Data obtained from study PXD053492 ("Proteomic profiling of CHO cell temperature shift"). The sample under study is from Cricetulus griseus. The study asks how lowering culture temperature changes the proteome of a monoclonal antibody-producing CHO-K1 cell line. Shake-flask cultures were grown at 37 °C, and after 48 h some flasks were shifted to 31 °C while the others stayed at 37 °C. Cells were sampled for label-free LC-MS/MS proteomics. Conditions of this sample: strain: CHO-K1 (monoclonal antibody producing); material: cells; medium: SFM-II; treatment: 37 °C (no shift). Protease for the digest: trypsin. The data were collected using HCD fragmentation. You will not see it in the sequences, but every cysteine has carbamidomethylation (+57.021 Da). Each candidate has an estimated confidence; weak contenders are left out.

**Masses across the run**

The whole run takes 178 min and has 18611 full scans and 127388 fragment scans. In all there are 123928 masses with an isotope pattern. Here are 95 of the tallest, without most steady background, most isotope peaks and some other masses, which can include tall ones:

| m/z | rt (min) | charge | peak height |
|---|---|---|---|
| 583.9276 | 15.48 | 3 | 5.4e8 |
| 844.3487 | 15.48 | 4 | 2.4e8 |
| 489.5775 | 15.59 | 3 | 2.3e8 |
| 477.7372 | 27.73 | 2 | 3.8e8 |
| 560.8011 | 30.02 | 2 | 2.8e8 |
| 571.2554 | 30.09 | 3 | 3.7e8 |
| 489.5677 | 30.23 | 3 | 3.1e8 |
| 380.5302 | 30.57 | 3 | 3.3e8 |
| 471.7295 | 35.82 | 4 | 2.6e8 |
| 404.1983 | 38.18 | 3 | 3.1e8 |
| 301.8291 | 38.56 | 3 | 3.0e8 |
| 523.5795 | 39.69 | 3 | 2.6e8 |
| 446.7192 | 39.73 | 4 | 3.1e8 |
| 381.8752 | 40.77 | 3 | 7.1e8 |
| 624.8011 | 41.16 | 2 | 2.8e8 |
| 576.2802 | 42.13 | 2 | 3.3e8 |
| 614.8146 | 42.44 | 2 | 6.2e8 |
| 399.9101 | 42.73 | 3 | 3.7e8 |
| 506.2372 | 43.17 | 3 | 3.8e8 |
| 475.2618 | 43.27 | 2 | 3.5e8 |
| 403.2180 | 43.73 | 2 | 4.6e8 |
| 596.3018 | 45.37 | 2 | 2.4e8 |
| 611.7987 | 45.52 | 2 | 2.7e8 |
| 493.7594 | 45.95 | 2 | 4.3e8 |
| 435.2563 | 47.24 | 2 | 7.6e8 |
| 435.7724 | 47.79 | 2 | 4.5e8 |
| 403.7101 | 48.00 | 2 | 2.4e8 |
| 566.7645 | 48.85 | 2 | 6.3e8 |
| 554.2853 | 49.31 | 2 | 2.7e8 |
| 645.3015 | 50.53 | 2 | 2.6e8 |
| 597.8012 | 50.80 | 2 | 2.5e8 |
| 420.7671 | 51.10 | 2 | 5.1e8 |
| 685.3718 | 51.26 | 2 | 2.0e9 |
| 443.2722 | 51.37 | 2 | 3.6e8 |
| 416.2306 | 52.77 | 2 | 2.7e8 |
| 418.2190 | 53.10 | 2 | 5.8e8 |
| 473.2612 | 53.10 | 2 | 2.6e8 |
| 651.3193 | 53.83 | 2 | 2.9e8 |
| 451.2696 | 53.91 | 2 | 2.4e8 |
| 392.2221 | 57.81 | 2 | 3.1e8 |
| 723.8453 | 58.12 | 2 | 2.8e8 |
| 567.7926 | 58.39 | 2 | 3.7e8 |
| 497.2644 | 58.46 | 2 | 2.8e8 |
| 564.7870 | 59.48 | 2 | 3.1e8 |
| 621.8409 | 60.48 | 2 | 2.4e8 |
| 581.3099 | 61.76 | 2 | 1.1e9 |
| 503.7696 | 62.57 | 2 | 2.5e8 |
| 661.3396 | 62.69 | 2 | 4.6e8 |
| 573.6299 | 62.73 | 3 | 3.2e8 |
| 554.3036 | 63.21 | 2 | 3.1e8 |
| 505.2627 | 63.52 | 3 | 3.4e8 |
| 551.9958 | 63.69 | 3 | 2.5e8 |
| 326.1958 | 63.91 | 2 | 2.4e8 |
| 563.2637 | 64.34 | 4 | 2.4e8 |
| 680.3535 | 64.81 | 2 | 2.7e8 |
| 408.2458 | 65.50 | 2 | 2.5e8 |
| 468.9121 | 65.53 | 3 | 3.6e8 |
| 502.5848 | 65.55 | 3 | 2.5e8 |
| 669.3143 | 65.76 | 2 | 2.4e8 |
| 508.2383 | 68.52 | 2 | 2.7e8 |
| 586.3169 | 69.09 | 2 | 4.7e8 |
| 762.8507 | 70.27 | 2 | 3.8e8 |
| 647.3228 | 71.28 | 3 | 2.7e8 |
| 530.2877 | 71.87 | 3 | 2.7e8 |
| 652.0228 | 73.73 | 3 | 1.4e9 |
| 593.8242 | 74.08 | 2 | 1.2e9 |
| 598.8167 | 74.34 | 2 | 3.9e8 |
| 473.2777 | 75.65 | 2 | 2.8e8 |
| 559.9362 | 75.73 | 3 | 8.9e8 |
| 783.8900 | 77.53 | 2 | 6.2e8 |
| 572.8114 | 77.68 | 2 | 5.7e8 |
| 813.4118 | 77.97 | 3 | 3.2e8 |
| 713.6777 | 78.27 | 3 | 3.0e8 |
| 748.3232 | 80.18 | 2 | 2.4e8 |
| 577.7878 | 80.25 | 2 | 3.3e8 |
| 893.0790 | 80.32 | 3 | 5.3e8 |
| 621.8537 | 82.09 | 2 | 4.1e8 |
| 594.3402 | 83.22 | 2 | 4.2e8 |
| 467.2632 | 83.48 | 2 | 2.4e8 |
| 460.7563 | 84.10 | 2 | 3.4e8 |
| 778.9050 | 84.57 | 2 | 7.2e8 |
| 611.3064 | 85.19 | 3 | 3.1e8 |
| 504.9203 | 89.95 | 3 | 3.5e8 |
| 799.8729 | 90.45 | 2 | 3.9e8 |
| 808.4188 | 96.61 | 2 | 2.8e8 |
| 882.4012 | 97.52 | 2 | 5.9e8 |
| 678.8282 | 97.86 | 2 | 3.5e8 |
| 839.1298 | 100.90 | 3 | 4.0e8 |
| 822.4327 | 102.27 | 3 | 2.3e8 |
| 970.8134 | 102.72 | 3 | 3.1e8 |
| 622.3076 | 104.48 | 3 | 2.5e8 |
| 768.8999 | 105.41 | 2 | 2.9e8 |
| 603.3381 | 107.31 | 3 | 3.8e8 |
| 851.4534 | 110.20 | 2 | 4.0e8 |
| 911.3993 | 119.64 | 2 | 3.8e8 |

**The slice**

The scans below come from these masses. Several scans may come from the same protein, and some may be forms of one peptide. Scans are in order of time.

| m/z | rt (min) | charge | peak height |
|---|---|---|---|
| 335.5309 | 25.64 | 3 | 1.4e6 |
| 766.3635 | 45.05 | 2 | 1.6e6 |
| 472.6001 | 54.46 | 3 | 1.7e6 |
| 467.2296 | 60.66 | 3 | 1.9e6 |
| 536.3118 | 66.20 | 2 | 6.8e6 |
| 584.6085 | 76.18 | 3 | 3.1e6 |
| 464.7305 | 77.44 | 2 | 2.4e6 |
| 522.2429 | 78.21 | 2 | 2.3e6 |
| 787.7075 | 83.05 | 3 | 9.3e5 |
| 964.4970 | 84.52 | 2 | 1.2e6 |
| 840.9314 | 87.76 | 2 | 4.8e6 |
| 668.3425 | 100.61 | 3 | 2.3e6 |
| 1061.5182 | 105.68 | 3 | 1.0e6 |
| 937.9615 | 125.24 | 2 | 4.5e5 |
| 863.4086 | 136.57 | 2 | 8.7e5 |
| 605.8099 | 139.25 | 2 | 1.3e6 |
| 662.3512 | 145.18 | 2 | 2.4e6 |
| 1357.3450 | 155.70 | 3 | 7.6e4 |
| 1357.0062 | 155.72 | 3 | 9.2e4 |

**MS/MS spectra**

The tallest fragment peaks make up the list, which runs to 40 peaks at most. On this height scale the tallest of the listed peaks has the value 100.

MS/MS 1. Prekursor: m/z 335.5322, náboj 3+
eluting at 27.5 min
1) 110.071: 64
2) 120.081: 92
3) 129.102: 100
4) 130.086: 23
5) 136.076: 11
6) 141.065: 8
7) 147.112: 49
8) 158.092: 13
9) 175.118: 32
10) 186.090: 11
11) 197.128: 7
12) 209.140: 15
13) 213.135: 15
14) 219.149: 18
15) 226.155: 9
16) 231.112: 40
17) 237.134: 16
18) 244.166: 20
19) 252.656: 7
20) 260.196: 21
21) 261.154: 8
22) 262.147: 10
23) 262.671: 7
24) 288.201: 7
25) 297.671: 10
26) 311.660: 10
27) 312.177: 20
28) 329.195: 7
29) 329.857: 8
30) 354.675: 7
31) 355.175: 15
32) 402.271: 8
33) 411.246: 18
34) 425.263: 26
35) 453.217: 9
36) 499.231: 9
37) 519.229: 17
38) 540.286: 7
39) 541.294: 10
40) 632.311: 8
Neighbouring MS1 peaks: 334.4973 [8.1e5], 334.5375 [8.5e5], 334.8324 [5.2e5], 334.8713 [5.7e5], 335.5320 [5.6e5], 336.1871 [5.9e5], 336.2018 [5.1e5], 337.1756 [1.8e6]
Identified fragments: 175.118 (y1), 312.177 (y2), 411.246 (y3), 297.671 (b5²⁺), 158.092 (y1-NH3), 329.857 (p-NH3³⁺), 110.071 (imm. H)
Best candidate: KAHEKVHR, 0.25; or anything else, 0.75

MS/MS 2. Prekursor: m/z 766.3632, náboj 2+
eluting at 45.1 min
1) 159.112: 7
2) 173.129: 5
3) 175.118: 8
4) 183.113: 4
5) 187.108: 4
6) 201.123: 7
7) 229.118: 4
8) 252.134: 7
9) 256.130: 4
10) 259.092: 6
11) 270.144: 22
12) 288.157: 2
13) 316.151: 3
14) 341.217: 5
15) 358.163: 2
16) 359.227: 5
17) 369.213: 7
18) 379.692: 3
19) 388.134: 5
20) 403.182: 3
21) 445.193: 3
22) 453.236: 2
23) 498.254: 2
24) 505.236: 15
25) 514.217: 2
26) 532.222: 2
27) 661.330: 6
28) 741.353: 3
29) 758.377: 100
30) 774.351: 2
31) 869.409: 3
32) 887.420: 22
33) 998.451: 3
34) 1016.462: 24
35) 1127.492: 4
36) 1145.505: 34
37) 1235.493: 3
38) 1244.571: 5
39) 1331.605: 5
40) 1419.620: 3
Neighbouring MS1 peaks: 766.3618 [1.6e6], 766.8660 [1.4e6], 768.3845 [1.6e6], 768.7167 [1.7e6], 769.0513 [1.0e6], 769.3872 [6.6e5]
Identified fragments: 175.118 (y1), 505.236 (y4), 661.330 (y6), 758.377 (y7), 379.692 (y7²⁺), 887.420 (y8), 1016.462 (y9), 1145.505 (y10), 1244.571 (y11), 1331.605 (y12), 201.123 (b2), 288.157 (b3), 774.351 (b7), 741.353 (y7-NH3), 869.409 (y8-H2O), 998.451 (y9-H2O), 1127.492 (y10-H2O), 183.113 (b2-H2O), 270.144 (b3-H2O), 369.213 (b4-H2O), 498.254 (b5-H2O), 173.129 (a2), 159.112 (internal-SV-CO), 187.108 (internal-SV), 229.118 (internal-VE), 259.092 (internal-EE), 316.151 (internal-SVE), 358.163 (internal-VEE), 388.134 (internal-EEE), 403.182 (internal-SSVE), 445.193 (internal-SVEE)
Best candidate: LSSVEEEPGVSQDR, 0.99

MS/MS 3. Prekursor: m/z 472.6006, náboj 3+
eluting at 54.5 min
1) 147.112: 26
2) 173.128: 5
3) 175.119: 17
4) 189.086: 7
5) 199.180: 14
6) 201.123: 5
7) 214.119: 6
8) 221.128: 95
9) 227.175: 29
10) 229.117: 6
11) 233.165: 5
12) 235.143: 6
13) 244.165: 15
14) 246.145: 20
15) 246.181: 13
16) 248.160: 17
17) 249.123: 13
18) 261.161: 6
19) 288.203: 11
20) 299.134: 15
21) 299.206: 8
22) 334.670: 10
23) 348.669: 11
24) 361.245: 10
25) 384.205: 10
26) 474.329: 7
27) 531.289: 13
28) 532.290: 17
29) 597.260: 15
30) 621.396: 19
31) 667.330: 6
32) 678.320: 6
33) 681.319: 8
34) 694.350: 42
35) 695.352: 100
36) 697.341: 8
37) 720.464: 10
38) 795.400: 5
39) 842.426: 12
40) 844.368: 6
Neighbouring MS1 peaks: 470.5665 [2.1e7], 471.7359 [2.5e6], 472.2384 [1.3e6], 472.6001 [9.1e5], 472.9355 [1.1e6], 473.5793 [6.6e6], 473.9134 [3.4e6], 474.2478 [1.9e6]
Identified fragments: 147.112 (y1), 248.160 (y2), 361.245 (y3), 474.329 (y4), 621.396 (y5), 720.464 (y6), 597.260 (b5), 299.134 (b5²⁺), 348.669 (b6²⁺), 795.400 (b7), 678.320 (b6-H2O), 189.086 (a2)
Best candidate: SEKHDVVFLITK, 0.99

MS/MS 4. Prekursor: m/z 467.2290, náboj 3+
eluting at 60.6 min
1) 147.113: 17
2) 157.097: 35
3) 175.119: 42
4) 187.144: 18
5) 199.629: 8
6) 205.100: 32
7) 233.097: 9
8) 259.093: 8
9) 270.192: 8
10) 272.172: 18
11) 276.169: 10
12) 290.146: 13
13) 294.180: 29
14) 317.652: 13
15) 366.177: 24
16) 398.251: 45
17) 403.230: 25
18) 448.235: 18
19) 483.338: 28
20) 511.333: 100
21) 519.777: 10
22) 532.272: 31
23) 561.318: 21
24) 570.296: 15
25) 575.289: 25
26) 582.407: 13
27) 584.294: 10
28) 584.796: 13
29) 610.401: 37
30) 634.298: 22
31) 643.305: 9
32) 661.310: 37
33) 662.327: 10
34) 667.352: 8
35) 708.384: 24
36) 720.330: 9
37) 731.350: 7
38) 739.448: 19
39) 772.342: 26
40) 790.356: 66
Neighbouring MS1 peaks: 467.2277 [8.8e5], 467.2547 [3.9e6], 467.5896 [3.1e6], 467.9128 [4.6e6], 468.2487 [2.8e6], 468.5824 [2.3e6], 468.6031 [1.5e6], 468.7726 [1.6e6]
Identified fragments: 175.119 (y1), 448.235 (y3), 561.318 (y4), 708.384 (y5), 519.777 (y8²⁺), 584.294 (y9²⁺), 233.097 (b2), 270.192 (y2-H2O), 575.289 (y9-H2O²⁺), 205.100 (a2), 584.796 (y9²⁺ 13C)
Best candidate: TMESDKFICIR, 0.99

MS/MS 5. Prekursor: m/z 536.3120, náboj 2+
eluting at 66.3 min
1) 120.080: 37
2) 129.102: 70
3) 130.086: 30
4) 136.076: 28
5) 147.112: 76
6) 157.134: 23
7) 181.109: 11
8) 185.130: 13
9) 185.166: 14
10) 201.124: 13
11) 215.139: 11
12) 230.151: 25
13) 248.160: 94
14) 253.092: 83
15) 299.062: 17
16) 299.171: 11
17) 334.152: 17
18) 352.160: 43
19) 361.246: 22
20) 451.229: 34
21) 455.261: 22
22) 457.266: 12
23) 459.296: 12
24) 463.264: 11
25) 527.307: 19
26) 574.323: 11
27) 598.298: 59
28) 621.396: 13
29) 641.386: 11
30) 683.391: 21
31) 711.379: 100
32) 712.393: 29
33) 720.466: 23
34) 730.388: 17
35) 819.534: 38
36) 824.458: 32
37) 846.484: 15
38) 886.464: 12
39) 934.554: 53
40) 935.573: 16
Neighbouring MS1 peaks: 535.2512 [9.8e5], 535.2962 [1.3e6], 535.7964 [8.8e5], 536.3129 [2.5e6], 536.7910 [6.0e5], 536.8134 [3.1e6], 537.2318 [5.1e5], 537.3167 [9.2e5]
Compared with scan 3, this peptide measures about 344.17 Da lighter. The peaks in common include scan 3's y1, y2, y3, y5 and y6. Moved by the same mass: that scan's b5 to 253.092 (b2 here), b7 to 451.229 (b4 here).
Identified fragments: 147.112 (y1), 248.160 (y2), 361.246 (y3), 621.396 (y5), 720.466 (y6), 819.534 (y7), 934.554 (y8), 253.092 (b2), 352.160 (b3), 451.229 (b4), 598.298 (b5), 711.379 (b6), 824.458 (b7), 463.264 (b8²⁺), 129.102 (y1-H2O), 130.086 (y1-NH3), 230.151 (y2-H2O), 334.152 (b3-H2O), 527.307 (p-H2O²⁺), 215.139 (internal-IT), 459.296 (internal-VVFL), 120.080 (imm. F)
Best candidate: HDVVFLITK, 0.99

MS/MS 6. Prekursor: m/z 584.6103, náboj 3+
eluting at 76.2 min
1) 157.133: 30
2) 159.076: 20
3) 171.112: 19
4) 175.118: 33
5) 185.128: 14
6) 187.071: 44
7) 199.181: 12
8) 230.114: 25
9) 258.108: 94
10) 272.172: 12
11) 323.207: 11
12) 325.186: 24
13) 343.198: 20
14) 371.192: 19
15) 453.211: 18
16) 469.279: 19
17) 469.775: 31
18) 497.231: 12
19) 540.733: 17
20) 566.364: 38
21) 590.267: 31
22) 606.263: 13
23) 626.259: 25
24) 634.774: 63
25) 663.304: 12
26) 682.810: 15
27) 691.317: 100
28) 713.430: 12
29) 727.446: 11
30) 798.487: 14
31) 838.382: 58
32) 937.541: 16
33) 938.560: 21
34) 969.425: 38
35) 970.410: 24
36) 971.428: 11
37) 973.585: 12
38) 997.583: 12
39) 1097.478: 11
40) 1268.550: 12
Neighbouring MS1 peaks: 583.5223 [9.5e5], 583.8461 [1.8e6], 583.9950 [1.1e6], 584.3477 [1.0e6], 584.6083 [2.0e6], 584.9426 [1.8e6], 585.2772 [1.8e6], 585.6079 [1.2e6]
Identified fragments: 175.118 (y1), 453.211 (y3), 590.267 (y4), 691.317 (y5), 838.382 (y6), 969.425 (y7), 1097.478 (y8), 606.263 (y9²⁺), 1268.550 (y10), 634.774 (y10²⁺), 187.071 (b2), 258.108 (b3), 371.192 (b4), 540.733 (y8-NH3²⁺), 626.259 (y10-NH3²⁺), 682.810 (y11-NH3²⁺), 159.076 (a2), 230.114 (a3), 343.198 (a4), 157.133 (internal-AI-CO), 171.112 (internal-LG), 185.128 (internal-AI)
Best candidate: ADAILGNQMFTHYDR, 0.99

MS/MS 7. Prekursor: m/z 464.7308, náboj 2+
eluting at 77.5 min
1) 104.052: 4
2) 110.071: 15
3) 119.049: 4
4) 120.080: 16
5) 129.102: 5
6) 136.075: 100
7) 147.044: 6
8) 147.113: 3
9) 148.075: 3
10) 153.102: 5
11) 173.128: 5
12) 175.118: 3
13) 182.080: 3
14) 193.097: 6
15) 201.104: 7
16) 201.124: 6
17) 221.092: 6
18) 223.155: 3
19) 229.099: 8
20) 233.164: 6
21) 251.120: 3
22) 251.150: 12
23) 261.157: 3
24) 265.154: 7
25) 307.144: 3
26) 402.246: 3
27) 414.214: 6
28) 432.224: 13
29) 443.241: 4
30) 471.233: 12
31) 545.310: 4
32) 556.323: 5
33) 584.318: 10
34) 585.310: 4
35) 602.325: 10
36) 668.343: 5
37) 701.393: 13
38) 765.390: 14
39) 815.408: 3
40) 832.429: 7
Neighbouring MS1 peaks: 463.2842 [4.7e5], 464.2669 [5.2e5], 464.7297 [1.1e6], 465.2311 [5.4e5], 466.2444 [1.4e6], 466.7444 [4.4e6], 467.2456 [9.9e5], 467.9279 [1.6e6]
Identified fragments: 182.080 (y1), 432.224 (y3), 545.310 (y4), 765.390 (y6), 221.092 (b2), 414.214 (y3-H2O), 193.097 (a2), 223.155 (internal-IH-CO), 251.150 (internal-IH), 471.233 (internal-GYIH), 110.071 (imm. H), 136.075 (imm. Y)
Best candidate: YGYIHLY, 0.80; or anything else, 0.20

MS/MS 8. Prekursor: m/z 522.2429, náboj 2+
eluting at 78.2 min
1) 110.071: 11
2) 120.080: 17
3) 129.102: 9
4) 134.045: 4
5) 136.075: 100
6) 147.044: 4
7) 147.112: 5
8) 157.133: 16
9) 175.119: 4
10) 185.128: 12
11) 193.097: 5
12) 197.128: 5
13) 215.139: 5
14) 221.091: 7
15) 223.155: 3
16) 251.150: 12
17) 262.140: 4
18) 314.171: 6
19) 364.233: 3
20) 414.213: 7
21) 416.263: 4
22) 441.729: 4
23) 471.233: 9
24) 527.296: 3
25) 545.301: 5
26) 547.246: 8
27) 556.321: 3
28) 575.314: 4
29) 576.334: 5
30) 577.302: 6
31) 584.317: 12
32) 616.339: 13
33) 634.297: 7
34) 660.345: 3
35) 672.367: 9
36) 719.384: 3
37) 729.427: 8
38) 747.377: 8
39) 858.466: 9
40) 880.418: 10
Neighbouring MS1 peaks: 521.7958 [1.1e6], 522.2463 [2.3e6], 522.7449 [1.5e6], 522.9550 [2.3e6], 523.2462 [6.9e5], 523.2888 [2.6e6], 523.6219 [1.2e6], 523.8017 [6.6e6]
Identified fragments: 134.045 (y1), 547.246 (y4), 660.345 (y5), 880.418 (y7), 221.091 (b2), 634.297 (b5), 747.377 (b6), 193.097 (a2), 719.384 (a6), 223.155 (internal-IH-CO), 251.150 (internal-IH), 364.233 (internal-IHL), 414.213 (internal-YIH), 471.233 (internal-GYIH), 527.296 (internal-YIHL), 110.071 (imm. H), 136.075 (imm. Y)
Best candidate: YGYIHLYD, 0.99

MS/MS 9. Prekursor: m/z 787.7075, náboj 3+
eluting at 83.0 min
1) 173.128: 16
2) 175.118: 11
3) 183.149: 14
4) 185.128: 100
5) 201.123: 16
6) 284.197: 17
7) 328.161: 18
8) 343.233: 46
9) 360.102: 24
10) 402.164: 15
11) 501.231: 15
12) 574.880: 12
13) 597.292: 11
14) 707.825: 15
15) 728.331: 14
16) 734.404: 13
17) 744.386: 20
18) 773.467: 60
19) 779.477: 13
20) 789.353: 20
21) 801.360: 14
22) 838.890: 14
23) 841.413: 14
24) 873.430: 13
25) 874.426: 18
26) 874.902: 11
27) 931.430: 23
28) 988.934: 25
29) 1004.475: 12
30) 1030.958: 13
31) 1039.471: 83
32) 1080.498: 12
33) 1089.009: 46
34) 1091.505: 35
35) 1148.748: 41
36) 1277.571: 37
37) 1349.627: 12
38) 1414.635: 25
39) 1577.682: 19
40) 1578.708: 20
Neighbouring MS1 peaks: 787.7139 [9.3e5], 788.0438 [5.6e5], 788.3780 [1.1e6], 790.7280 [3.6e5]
Identified fragments: 343.233 (y3), 744.386 (y7), 873.430 (y8), 1004.475 (y9), 1091.505 (y10), 1277.571 (y11), 1414.635 (y12), 707.825 (y12²⁺), 1577.682 (y13), 789.353 (y13²⁺), 838.890 (y14²⁺), 874.426 (y15²⁺), 931.430 (y16²⁺), 988.934 (y17²⁺), 1039.471 (y18²⁺), 1089.009 (y19²⁺), 185.128 (b2), 284.197 (b3), 1030.958 (y18-NH3²⁺), 1080.498 (y19-NH3²⁺), 597.292 (b6-NH3), 173.128 (internal-VT-CO), 201.123 (internal-VT), 402.164 (internal-TDNA)
Best candidate: ALVTDNAVYHWSMEGESQPVK, 0.99

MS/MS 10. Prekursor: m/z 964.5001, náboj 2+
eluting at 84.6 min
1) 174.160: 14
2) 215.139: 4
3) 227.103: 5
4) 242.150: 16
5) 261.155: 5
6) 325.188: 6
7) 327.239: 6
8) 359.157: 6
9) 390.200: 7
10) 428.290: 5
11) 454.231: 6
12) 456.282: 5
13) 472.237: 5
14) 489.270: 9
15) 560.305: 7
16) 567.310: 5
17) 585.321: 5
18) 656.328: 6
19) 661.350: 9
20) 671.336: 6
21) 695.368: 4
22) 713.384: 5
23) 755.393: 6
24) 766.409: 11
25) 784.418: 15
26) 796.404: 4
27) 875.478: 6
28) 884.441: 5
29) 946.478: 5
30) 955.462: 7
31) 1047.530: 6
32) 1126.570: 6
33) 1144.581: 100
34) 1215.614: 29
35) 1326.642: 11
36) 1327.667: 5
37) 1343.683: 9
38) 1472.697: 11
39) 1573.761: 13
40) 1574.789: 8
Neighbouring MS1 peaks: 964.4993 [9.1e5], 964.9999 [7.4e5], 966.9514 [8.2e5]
Identified fragments: 261.155 (y2), 390.200 (y3), 489.270 (y4), 560.305 (y5), 661.350 (y6), 875.478 (y8), 1047.530 (y10), 1144.581 (y11), 1215.614 (y12), 1343.683 (y13), 1472.697 (y14), 1573.761 (y15), 242.150 (b3), 456.282 (b5), 585.321 (b6), 713.384 (b7), 784.418 (b8), 472.237 (y4-NH3), 1126.570 (y11-H2O), 1326.642 (y13-NH3), 567.310 (b6-H2O), 695.368 (b7-H2O), 766.409 (b8-H2O), 215.139 (internal-LT), 359.157 (internal-TEQ)
Best candidate: AGLLTEQAPGDTLTAVENK, 0.99

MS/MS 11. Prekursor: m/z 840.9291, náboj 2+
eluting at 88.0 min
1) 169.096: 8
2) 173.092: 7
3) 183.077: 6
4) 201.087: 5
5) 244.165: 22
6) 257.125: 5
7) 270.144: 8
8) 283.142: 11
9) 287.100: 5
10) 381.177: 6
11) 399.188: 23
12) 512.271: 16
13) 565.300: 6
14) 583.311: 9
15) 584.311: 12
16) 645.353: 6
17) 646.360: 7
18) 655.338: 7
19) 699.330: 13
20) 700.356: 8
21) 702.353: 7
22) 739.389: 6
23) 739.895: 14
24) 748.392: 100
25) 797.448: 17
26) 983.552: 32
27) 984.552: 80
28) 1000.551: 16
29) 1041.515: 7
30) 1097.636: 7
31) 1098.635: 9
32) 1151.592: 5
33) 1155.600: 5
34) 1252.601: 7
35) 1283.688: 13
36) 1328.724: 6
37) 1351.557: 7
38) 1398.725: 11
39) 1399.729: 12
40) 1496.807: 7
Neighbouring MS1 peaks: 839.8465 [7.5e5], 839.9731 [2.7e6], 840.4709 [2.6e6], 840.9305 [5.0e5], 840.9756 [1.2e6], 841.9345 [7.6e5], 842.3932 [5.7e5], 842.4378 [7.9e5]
Identified fragments: 244.165 (y2), 797.448 (y7), 1041.515 (y9), 1398.725 (y12), 748.392 (y13²⁺), 283.142 (b3), 739.389 (y13-H2O²⁺), 584.311 (internal-PPFLE), 699.330 (internal-PPFLED), 1399.729 (y12 13C)
Best candidate: NAPPFLEDPNQLTPK, 0.90

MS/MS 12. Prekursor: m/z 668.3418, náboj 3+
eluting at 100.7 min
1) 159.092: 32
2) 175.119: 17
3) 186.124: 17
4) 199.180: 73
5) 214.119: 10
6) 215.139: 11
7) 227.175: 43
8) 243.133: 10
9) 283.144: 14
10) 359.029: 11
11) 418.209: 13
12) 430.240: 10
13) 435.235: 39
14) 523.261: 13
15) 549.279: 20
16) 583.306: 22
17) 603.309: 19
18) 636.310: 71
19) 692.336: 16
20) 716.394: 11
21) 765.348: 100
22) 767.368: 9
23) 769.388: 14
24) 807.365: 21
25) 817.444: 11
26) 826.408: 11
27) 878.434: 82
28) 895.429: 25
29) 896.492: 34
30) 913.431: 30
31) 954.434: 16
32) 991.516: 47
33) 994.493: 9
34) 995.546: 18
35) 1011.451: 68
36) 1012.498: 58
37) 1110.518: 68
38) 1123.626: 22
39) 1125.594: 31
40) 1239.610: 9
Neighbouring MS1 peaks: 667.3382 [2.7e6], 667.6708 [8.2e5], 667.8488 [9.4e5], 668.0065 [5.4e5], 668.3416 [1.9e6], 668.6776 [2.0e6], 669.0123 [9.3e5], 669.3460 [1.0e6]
Identified fragments: 175.119 (y1), 435.235 (y3), 549.279 (y4), 636.310 (y5), 765.348 (y6), 878.434 (y7), 991.516 (y8), 583.306 (b5), 769.388 (b6), 826.408 (b7), 913.431 (b8), 1012.498 (b9), 1125.594 (b10), 418.209 (y3-NH3), 895.429 (b8-H2O), 994.493 (b9-H2O), 199.180 (internal-LL-CO), 215.139 (internal-EL-CO), 227.175 (internal-LL), 243.133 (internal-EL), 159.092 (imm. W)
Best candidate: KDPELWGSVLLESNPYR, 0.99

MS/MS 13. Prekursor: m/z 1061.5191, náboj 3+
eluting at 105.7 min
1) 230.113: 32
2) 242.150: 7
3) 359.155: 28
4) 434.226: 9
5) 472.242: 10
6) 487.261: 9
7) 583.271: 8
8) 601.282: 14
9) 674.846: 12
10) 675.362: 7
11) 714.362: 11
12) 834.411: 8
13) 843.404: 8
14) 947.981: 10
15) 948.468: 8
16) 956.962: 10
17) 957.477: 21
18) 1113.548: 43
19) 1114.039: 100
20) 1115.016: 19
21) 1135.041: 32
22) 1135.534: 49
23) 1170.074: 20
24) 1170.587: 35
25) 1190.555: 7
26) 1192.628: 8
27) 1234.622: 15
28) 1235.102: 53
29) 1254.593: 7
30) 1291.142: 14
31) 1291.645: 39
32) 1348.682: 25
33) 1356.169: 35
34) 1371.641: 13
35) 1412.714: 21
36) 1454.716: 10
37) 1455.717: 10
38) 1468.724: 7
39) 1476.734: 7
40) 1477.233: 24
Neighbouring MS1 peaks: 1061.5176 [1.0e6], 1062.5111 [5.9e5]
Identified fragments: 434.226 (y4), 957.477 (y16²⁺), 1114.039 (y19²⁺), 1170.587 (y20²⁺), 1235.102 (y21²⁺), 1291.645 (y22²⁺), 1356.169 (y23²⁺), 1412.714 (y24²⁺), 1477.233 (y25²⁺), 230.113 (b2), 359.155 (b3), 472.242 (b4), 601.282 (b5), 714.362 (b6), 843.404 (b7), 948.468 (y16-H2O²⁺), 1468.724 (y25-NH3²⁺), 583.271 (b5-H2O), 1348.682 (b12-H2O), 242.150 (internal-LQ)
Best candidate: TQELEIELPSEPRPN[+0.9840]EECLQILESAEK, 0.50; or TQELEIELPSEPRPNEECLQ[+0.9840]ILESAEK, 0.35; or anything else, 0.15
The doubt is over which residue is modified.

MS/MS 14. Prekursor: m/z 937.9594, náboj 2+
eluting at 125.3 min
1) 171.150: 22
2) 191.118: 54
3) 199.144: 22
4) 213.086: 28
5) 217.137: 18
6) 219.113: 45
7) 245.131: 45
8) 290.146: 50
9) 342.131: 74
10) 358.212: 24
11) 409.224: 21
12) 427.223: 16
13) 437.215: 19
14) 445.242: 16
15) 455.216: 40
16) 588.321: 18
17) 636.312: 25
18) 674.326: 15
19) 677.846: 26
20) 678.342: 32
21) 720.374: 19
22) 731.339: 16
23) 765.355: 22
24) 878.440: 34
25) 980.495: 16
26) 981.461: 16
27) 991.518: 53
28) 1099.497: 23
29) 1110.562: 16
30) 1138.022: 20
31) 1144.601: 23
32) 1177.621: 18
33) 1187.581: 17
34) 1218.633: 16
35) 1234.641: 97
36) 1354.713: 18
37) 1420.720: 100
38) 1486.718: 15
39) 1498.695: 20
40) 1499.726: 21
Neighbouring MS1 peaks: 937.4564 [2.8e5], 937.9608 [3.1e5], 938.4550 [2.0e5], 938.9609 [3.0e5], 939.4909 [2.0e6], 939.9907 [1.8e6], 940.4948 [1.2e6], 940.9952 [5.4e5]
Relative to scan 12, the neutral mass is about 128.10 Da lighter. Shared peaks include scan 12's y5, y6, y7 and y8. Shifted by that mass: that scan's b5 to 455.216 (b4 here).
Identified fragments: 636.312 (y5), 765.355 (y6), 878.440 (y7), 991.518 (y8), 1177.621 (y10), 1234.641 (y11), 1420.720 (y12), 213.086 (b2), 342.131 (b3), 455.216 (b4)
Best candidate: DPELWGSVLLESNPYR, 0.90

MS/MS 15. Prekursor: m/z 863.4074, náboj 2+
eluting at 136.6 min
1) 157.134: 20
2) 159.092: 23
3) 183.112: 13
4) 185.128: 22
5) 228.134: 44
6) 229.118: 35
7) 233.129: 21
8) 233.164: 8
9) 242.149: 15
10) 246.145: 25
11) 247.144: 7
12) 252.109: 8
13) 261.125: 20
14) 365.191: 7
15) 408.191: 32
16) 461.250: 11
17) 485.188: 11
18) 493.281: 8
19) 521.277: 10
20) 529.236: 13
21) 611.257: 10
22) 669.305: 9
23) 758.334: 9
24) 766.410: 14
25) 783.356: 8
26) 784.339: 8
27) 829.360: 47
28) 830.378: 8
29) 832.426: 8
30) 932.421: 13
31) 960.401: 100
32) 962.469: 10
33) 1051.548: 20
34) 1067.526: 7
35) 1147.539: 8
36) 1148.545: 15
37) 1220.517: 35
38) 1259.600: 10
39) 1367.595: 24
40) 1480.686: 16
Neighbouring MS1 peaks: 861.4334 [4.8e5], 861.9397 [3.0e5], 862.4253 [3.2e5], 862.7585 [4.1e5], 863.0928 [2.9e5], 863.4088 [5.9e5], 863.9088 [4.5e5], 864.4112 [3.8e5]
Identified fragments: 246.145 (y2), 766.410 (y6), 252.109 (b2), 365.191 (b3), 611.257 (b5), 758.334 (b6), 829.360 (b7), 960.401 (b8), 529.236 (b9²⁺), 1220.517 (b10), 1367.595 (b11), 1480.686 (b12), 228.134 (y2-H2O), 229.118 (y2-NH3), 242.149 (internal-IQ), 408.191 (internal-PYF), 521.277 (internal-PYFI)
Best candidate: HNIMDFAMPYFIQV, 0.99

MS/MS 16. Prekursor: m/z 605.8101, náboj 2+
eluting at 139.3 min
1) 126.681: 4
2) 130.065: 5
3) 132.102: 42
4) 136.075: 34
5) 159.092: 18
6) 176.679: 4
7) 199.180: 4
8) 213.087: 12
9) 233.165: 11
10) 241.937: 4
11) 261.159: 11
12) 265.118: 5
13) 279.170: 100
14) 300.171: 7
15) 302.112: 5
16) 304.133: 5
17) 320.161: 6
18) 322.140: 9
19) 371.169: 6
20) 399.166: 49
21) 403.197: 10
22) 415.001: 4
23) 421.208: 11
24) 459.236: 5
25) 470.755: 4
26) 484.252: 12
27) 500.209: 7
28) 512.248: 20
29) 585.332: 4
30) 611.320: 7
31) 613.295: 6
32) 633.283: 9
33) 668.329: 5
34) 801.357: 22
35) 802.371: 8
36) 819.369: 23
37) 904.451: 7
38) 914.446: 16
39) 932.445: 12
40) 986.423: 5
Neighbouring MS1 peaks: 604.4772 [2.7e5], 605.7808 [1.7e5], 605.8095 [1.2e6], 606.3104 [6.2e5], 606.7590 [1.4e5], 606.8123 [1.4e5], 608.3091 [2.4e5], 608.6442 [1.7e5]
Identified fragments: 132.102 (y1), 279.170 (y2), 320.161 (b3), 421.208 (b4), 633.283 (b6), 819.369 (b7), 932.445 (b8), 261.159 (y2-H2O), 403.197 (b4-H2O), 801.357 (b7-H2O), 914.446 (b8-H2O), 904.451 (a8), 213.087 (internal-PD), 265.118 (internal-YT), 300.171 (internal-WI), 302.112 (internal-DW), 322.140 (internal-GYT), 399.166 (internal-PDW), 512.248 (internal-PDWI), 136.075 (imm. Y), 159.092 (imm. W)
Best candidate: VGYTPDWIFL, 0.99

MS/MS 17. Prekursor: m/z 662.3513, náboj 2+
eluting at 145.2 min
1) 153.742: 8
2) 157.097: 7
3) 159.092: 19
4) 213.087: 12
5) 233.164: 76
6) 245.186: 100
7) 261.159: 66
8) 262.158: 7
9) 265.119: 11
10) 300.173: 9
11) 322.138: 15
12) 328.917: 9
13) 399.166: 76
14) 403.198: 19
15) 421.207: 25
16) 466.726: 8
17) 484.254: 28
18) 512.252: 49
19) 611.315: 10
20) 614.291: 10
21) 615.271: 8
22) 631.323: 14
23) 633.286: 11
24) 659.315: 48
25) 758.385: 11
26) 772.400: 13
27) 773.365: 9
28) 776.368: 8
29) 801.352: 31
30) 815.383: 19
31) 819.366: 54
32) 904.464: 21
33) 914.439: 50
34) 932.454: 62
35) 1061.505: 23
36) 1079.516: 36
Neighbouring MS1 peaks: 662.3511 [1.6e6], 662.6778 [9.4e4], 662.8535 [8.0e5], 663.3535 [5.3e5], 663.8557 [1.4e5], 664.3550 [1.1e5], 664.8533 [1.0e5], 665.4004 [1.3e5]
Against scan 16, the neutral mass is about 113.08 Da heavier. The peaks in common include that scan's b4, b6, b7 and b8. Moved by the same mass: scan 16's y1 to 245.186 (y2 here).
Identified fragments: 245.186 (y2), 157.097 (b2), 421.207 (b4), 633.286 (b6), 819.366 (b7), 932.454 (b8), 1079.516 (b9), 403.198 (b4-H2O), 615.271 (b6-H2O), 801.352 (b7-H2O), 914.439 (b8-H2O), 1061.505 (b9-H2O), 213.087 (internal-PD), 233.164 (internal-IF-CO), 261.159 (internal-IF), 265.119 (internal-YT), 322.138 (internal-GYT), 399.166 (internal-PDW), 512.252 (internal-PDWI), 659.315 (internal-PDWIF), 772.400 (internal-PDWIFL), 159.092 (imm. W)
Best candidate: VGYTPDWIFLL, 0.99

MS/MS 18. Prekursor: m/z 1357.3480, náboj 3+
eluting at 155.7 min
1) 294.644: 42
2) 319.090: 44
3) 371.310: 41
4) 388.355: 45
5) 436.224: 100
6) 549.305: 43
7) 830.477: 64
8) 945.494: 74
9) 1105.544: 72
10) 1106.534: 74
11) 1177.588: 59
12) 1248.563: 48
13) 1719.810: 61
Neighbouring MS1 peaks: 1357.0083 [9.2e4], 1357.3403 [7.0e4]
Identified fragments: 436.224 (y4), 549.305 (y5), 830.477 (y8), 945.494 (y9), 1105.544 (y10), 1177.588 (y22-H2O²⁺)
Best candidate: INLTGEMDTFSTVISSSIQLLVQDLDAACDPALIAMSK via the M+2 peak, 0.50; or INLTGEMDTFSTVISSSIQLLVQ[+0.9840]DLDAACDPALIAMSK via the M+1 peak, 0.05; or anything else, 0.45
Either deamidation, or the instrument picked a heavier isotope.

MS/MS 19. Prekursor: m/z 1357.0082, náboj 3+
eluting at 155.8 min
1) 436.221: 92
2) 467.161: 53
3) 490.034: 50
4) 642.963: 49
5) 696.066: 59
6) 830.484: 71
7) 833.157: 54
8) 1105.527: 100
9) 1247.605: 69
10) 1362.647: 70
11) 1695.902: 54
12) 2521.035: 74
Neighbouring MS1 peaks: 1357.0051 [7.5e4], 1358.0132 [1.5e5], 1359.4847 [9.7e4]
Identified fragments: 436.221 (y4), 830.484 (y8), 1105.527 (y10), 1247.605 (y12), 1362.647 (y13)
Best candidate: INLTGEMDTFSTVISSSIQLLVQDLDAACDPALIAMSK via the M+1 peak, 0.45; or IN[+0.9840]LTGEMDTFSTVISSSIQLLVQDLDAACDPALIAMSK, 0.05; or anything else, 0.50
Either deamidation, or the instrument picked a heavier isotope.

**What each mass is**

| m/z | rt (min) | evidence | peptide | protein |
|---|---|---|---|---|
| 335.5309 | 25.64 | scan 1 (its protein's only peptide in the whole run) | KAHEKVHR (only a guess) | Iqch, if the peptide is right (rests on one peptide) |
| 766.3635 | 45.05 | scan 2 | LSSVEEEPGVSQDR | HMGCR |
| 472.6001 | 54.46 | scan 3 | SEKHDVVFLITK | Cltc |
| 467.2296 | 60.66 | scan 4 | TMESDKFICIR | Cltc |
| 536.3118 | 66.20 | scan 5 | HDVVFLITK | Cltc |
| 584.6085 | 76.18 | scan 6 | ADAILGNQMFTHYDR | Cltc |
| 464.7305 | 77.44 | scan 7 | YGYIHLY (uncertain) | Cltc, if the peptide is right |
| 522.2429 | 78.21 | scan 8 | YGYIHLYD | Cltc |
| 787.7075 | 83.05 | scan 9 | ALVTDNAVYHWSMEGESQPVK | Cltc |
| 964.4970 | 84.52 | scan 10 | AGLLTEQAPGDTLTAVENK | Vps33b |
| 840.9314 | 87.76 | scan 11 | NAPPFLEDPNQLTPK | Timm17b |
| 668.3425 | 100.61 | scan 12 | KDPELWGSVLLESNPYR | Cltc |
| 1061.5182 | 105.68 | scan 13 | TQELEIELPSEPRPN[+0.9840]EECLQILESAEK (site uncertain) | HMGCR |
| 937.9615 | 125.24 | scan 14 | DPELWGSVLLESNPYR | Cltc |
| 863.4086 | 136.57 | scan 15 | HNIMDFAMPYFIQV | Cltc |
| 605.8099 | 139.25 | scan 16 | VGYTPDWIFL | Cltc |
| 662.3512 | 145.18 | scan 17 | VGYTPDWIFLL | Cltc |
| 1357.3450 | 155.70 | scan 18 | INLTGEMDTFSTVISSSIQLLVQDLDAACDPALIAMSK via the M+2 peak (only a guess) | Vps53, if the peptide is right |
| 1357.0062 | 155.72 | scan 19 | INLTGEMDTFSTVISSSIQLLVQDLDAACDPALIAMSK via the M+1 peak (only a guess) | Vps53, if the peptide is right |

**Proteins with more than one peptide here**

- Scans 2 and 13: 2 peptides of 3-hydroxy-3-methylglutaryl-coenzyme A reductase (HMGCR, P00347). These scans cover residues 382-395 and 430-456 of its 887 residues.
- Scans 3, 4, 5, 6, 8, 9, 12, 14, 15, 16 and 17: 11 peptides of Clathrin heavy chain (Cltc, A0A9J7GCS2). These scans cover residues 31-41, 120-140, 267-286, 508-518, 596-610, 951-967 and 1589-1602 of its 1682 residues. Scan 7 may belong here too.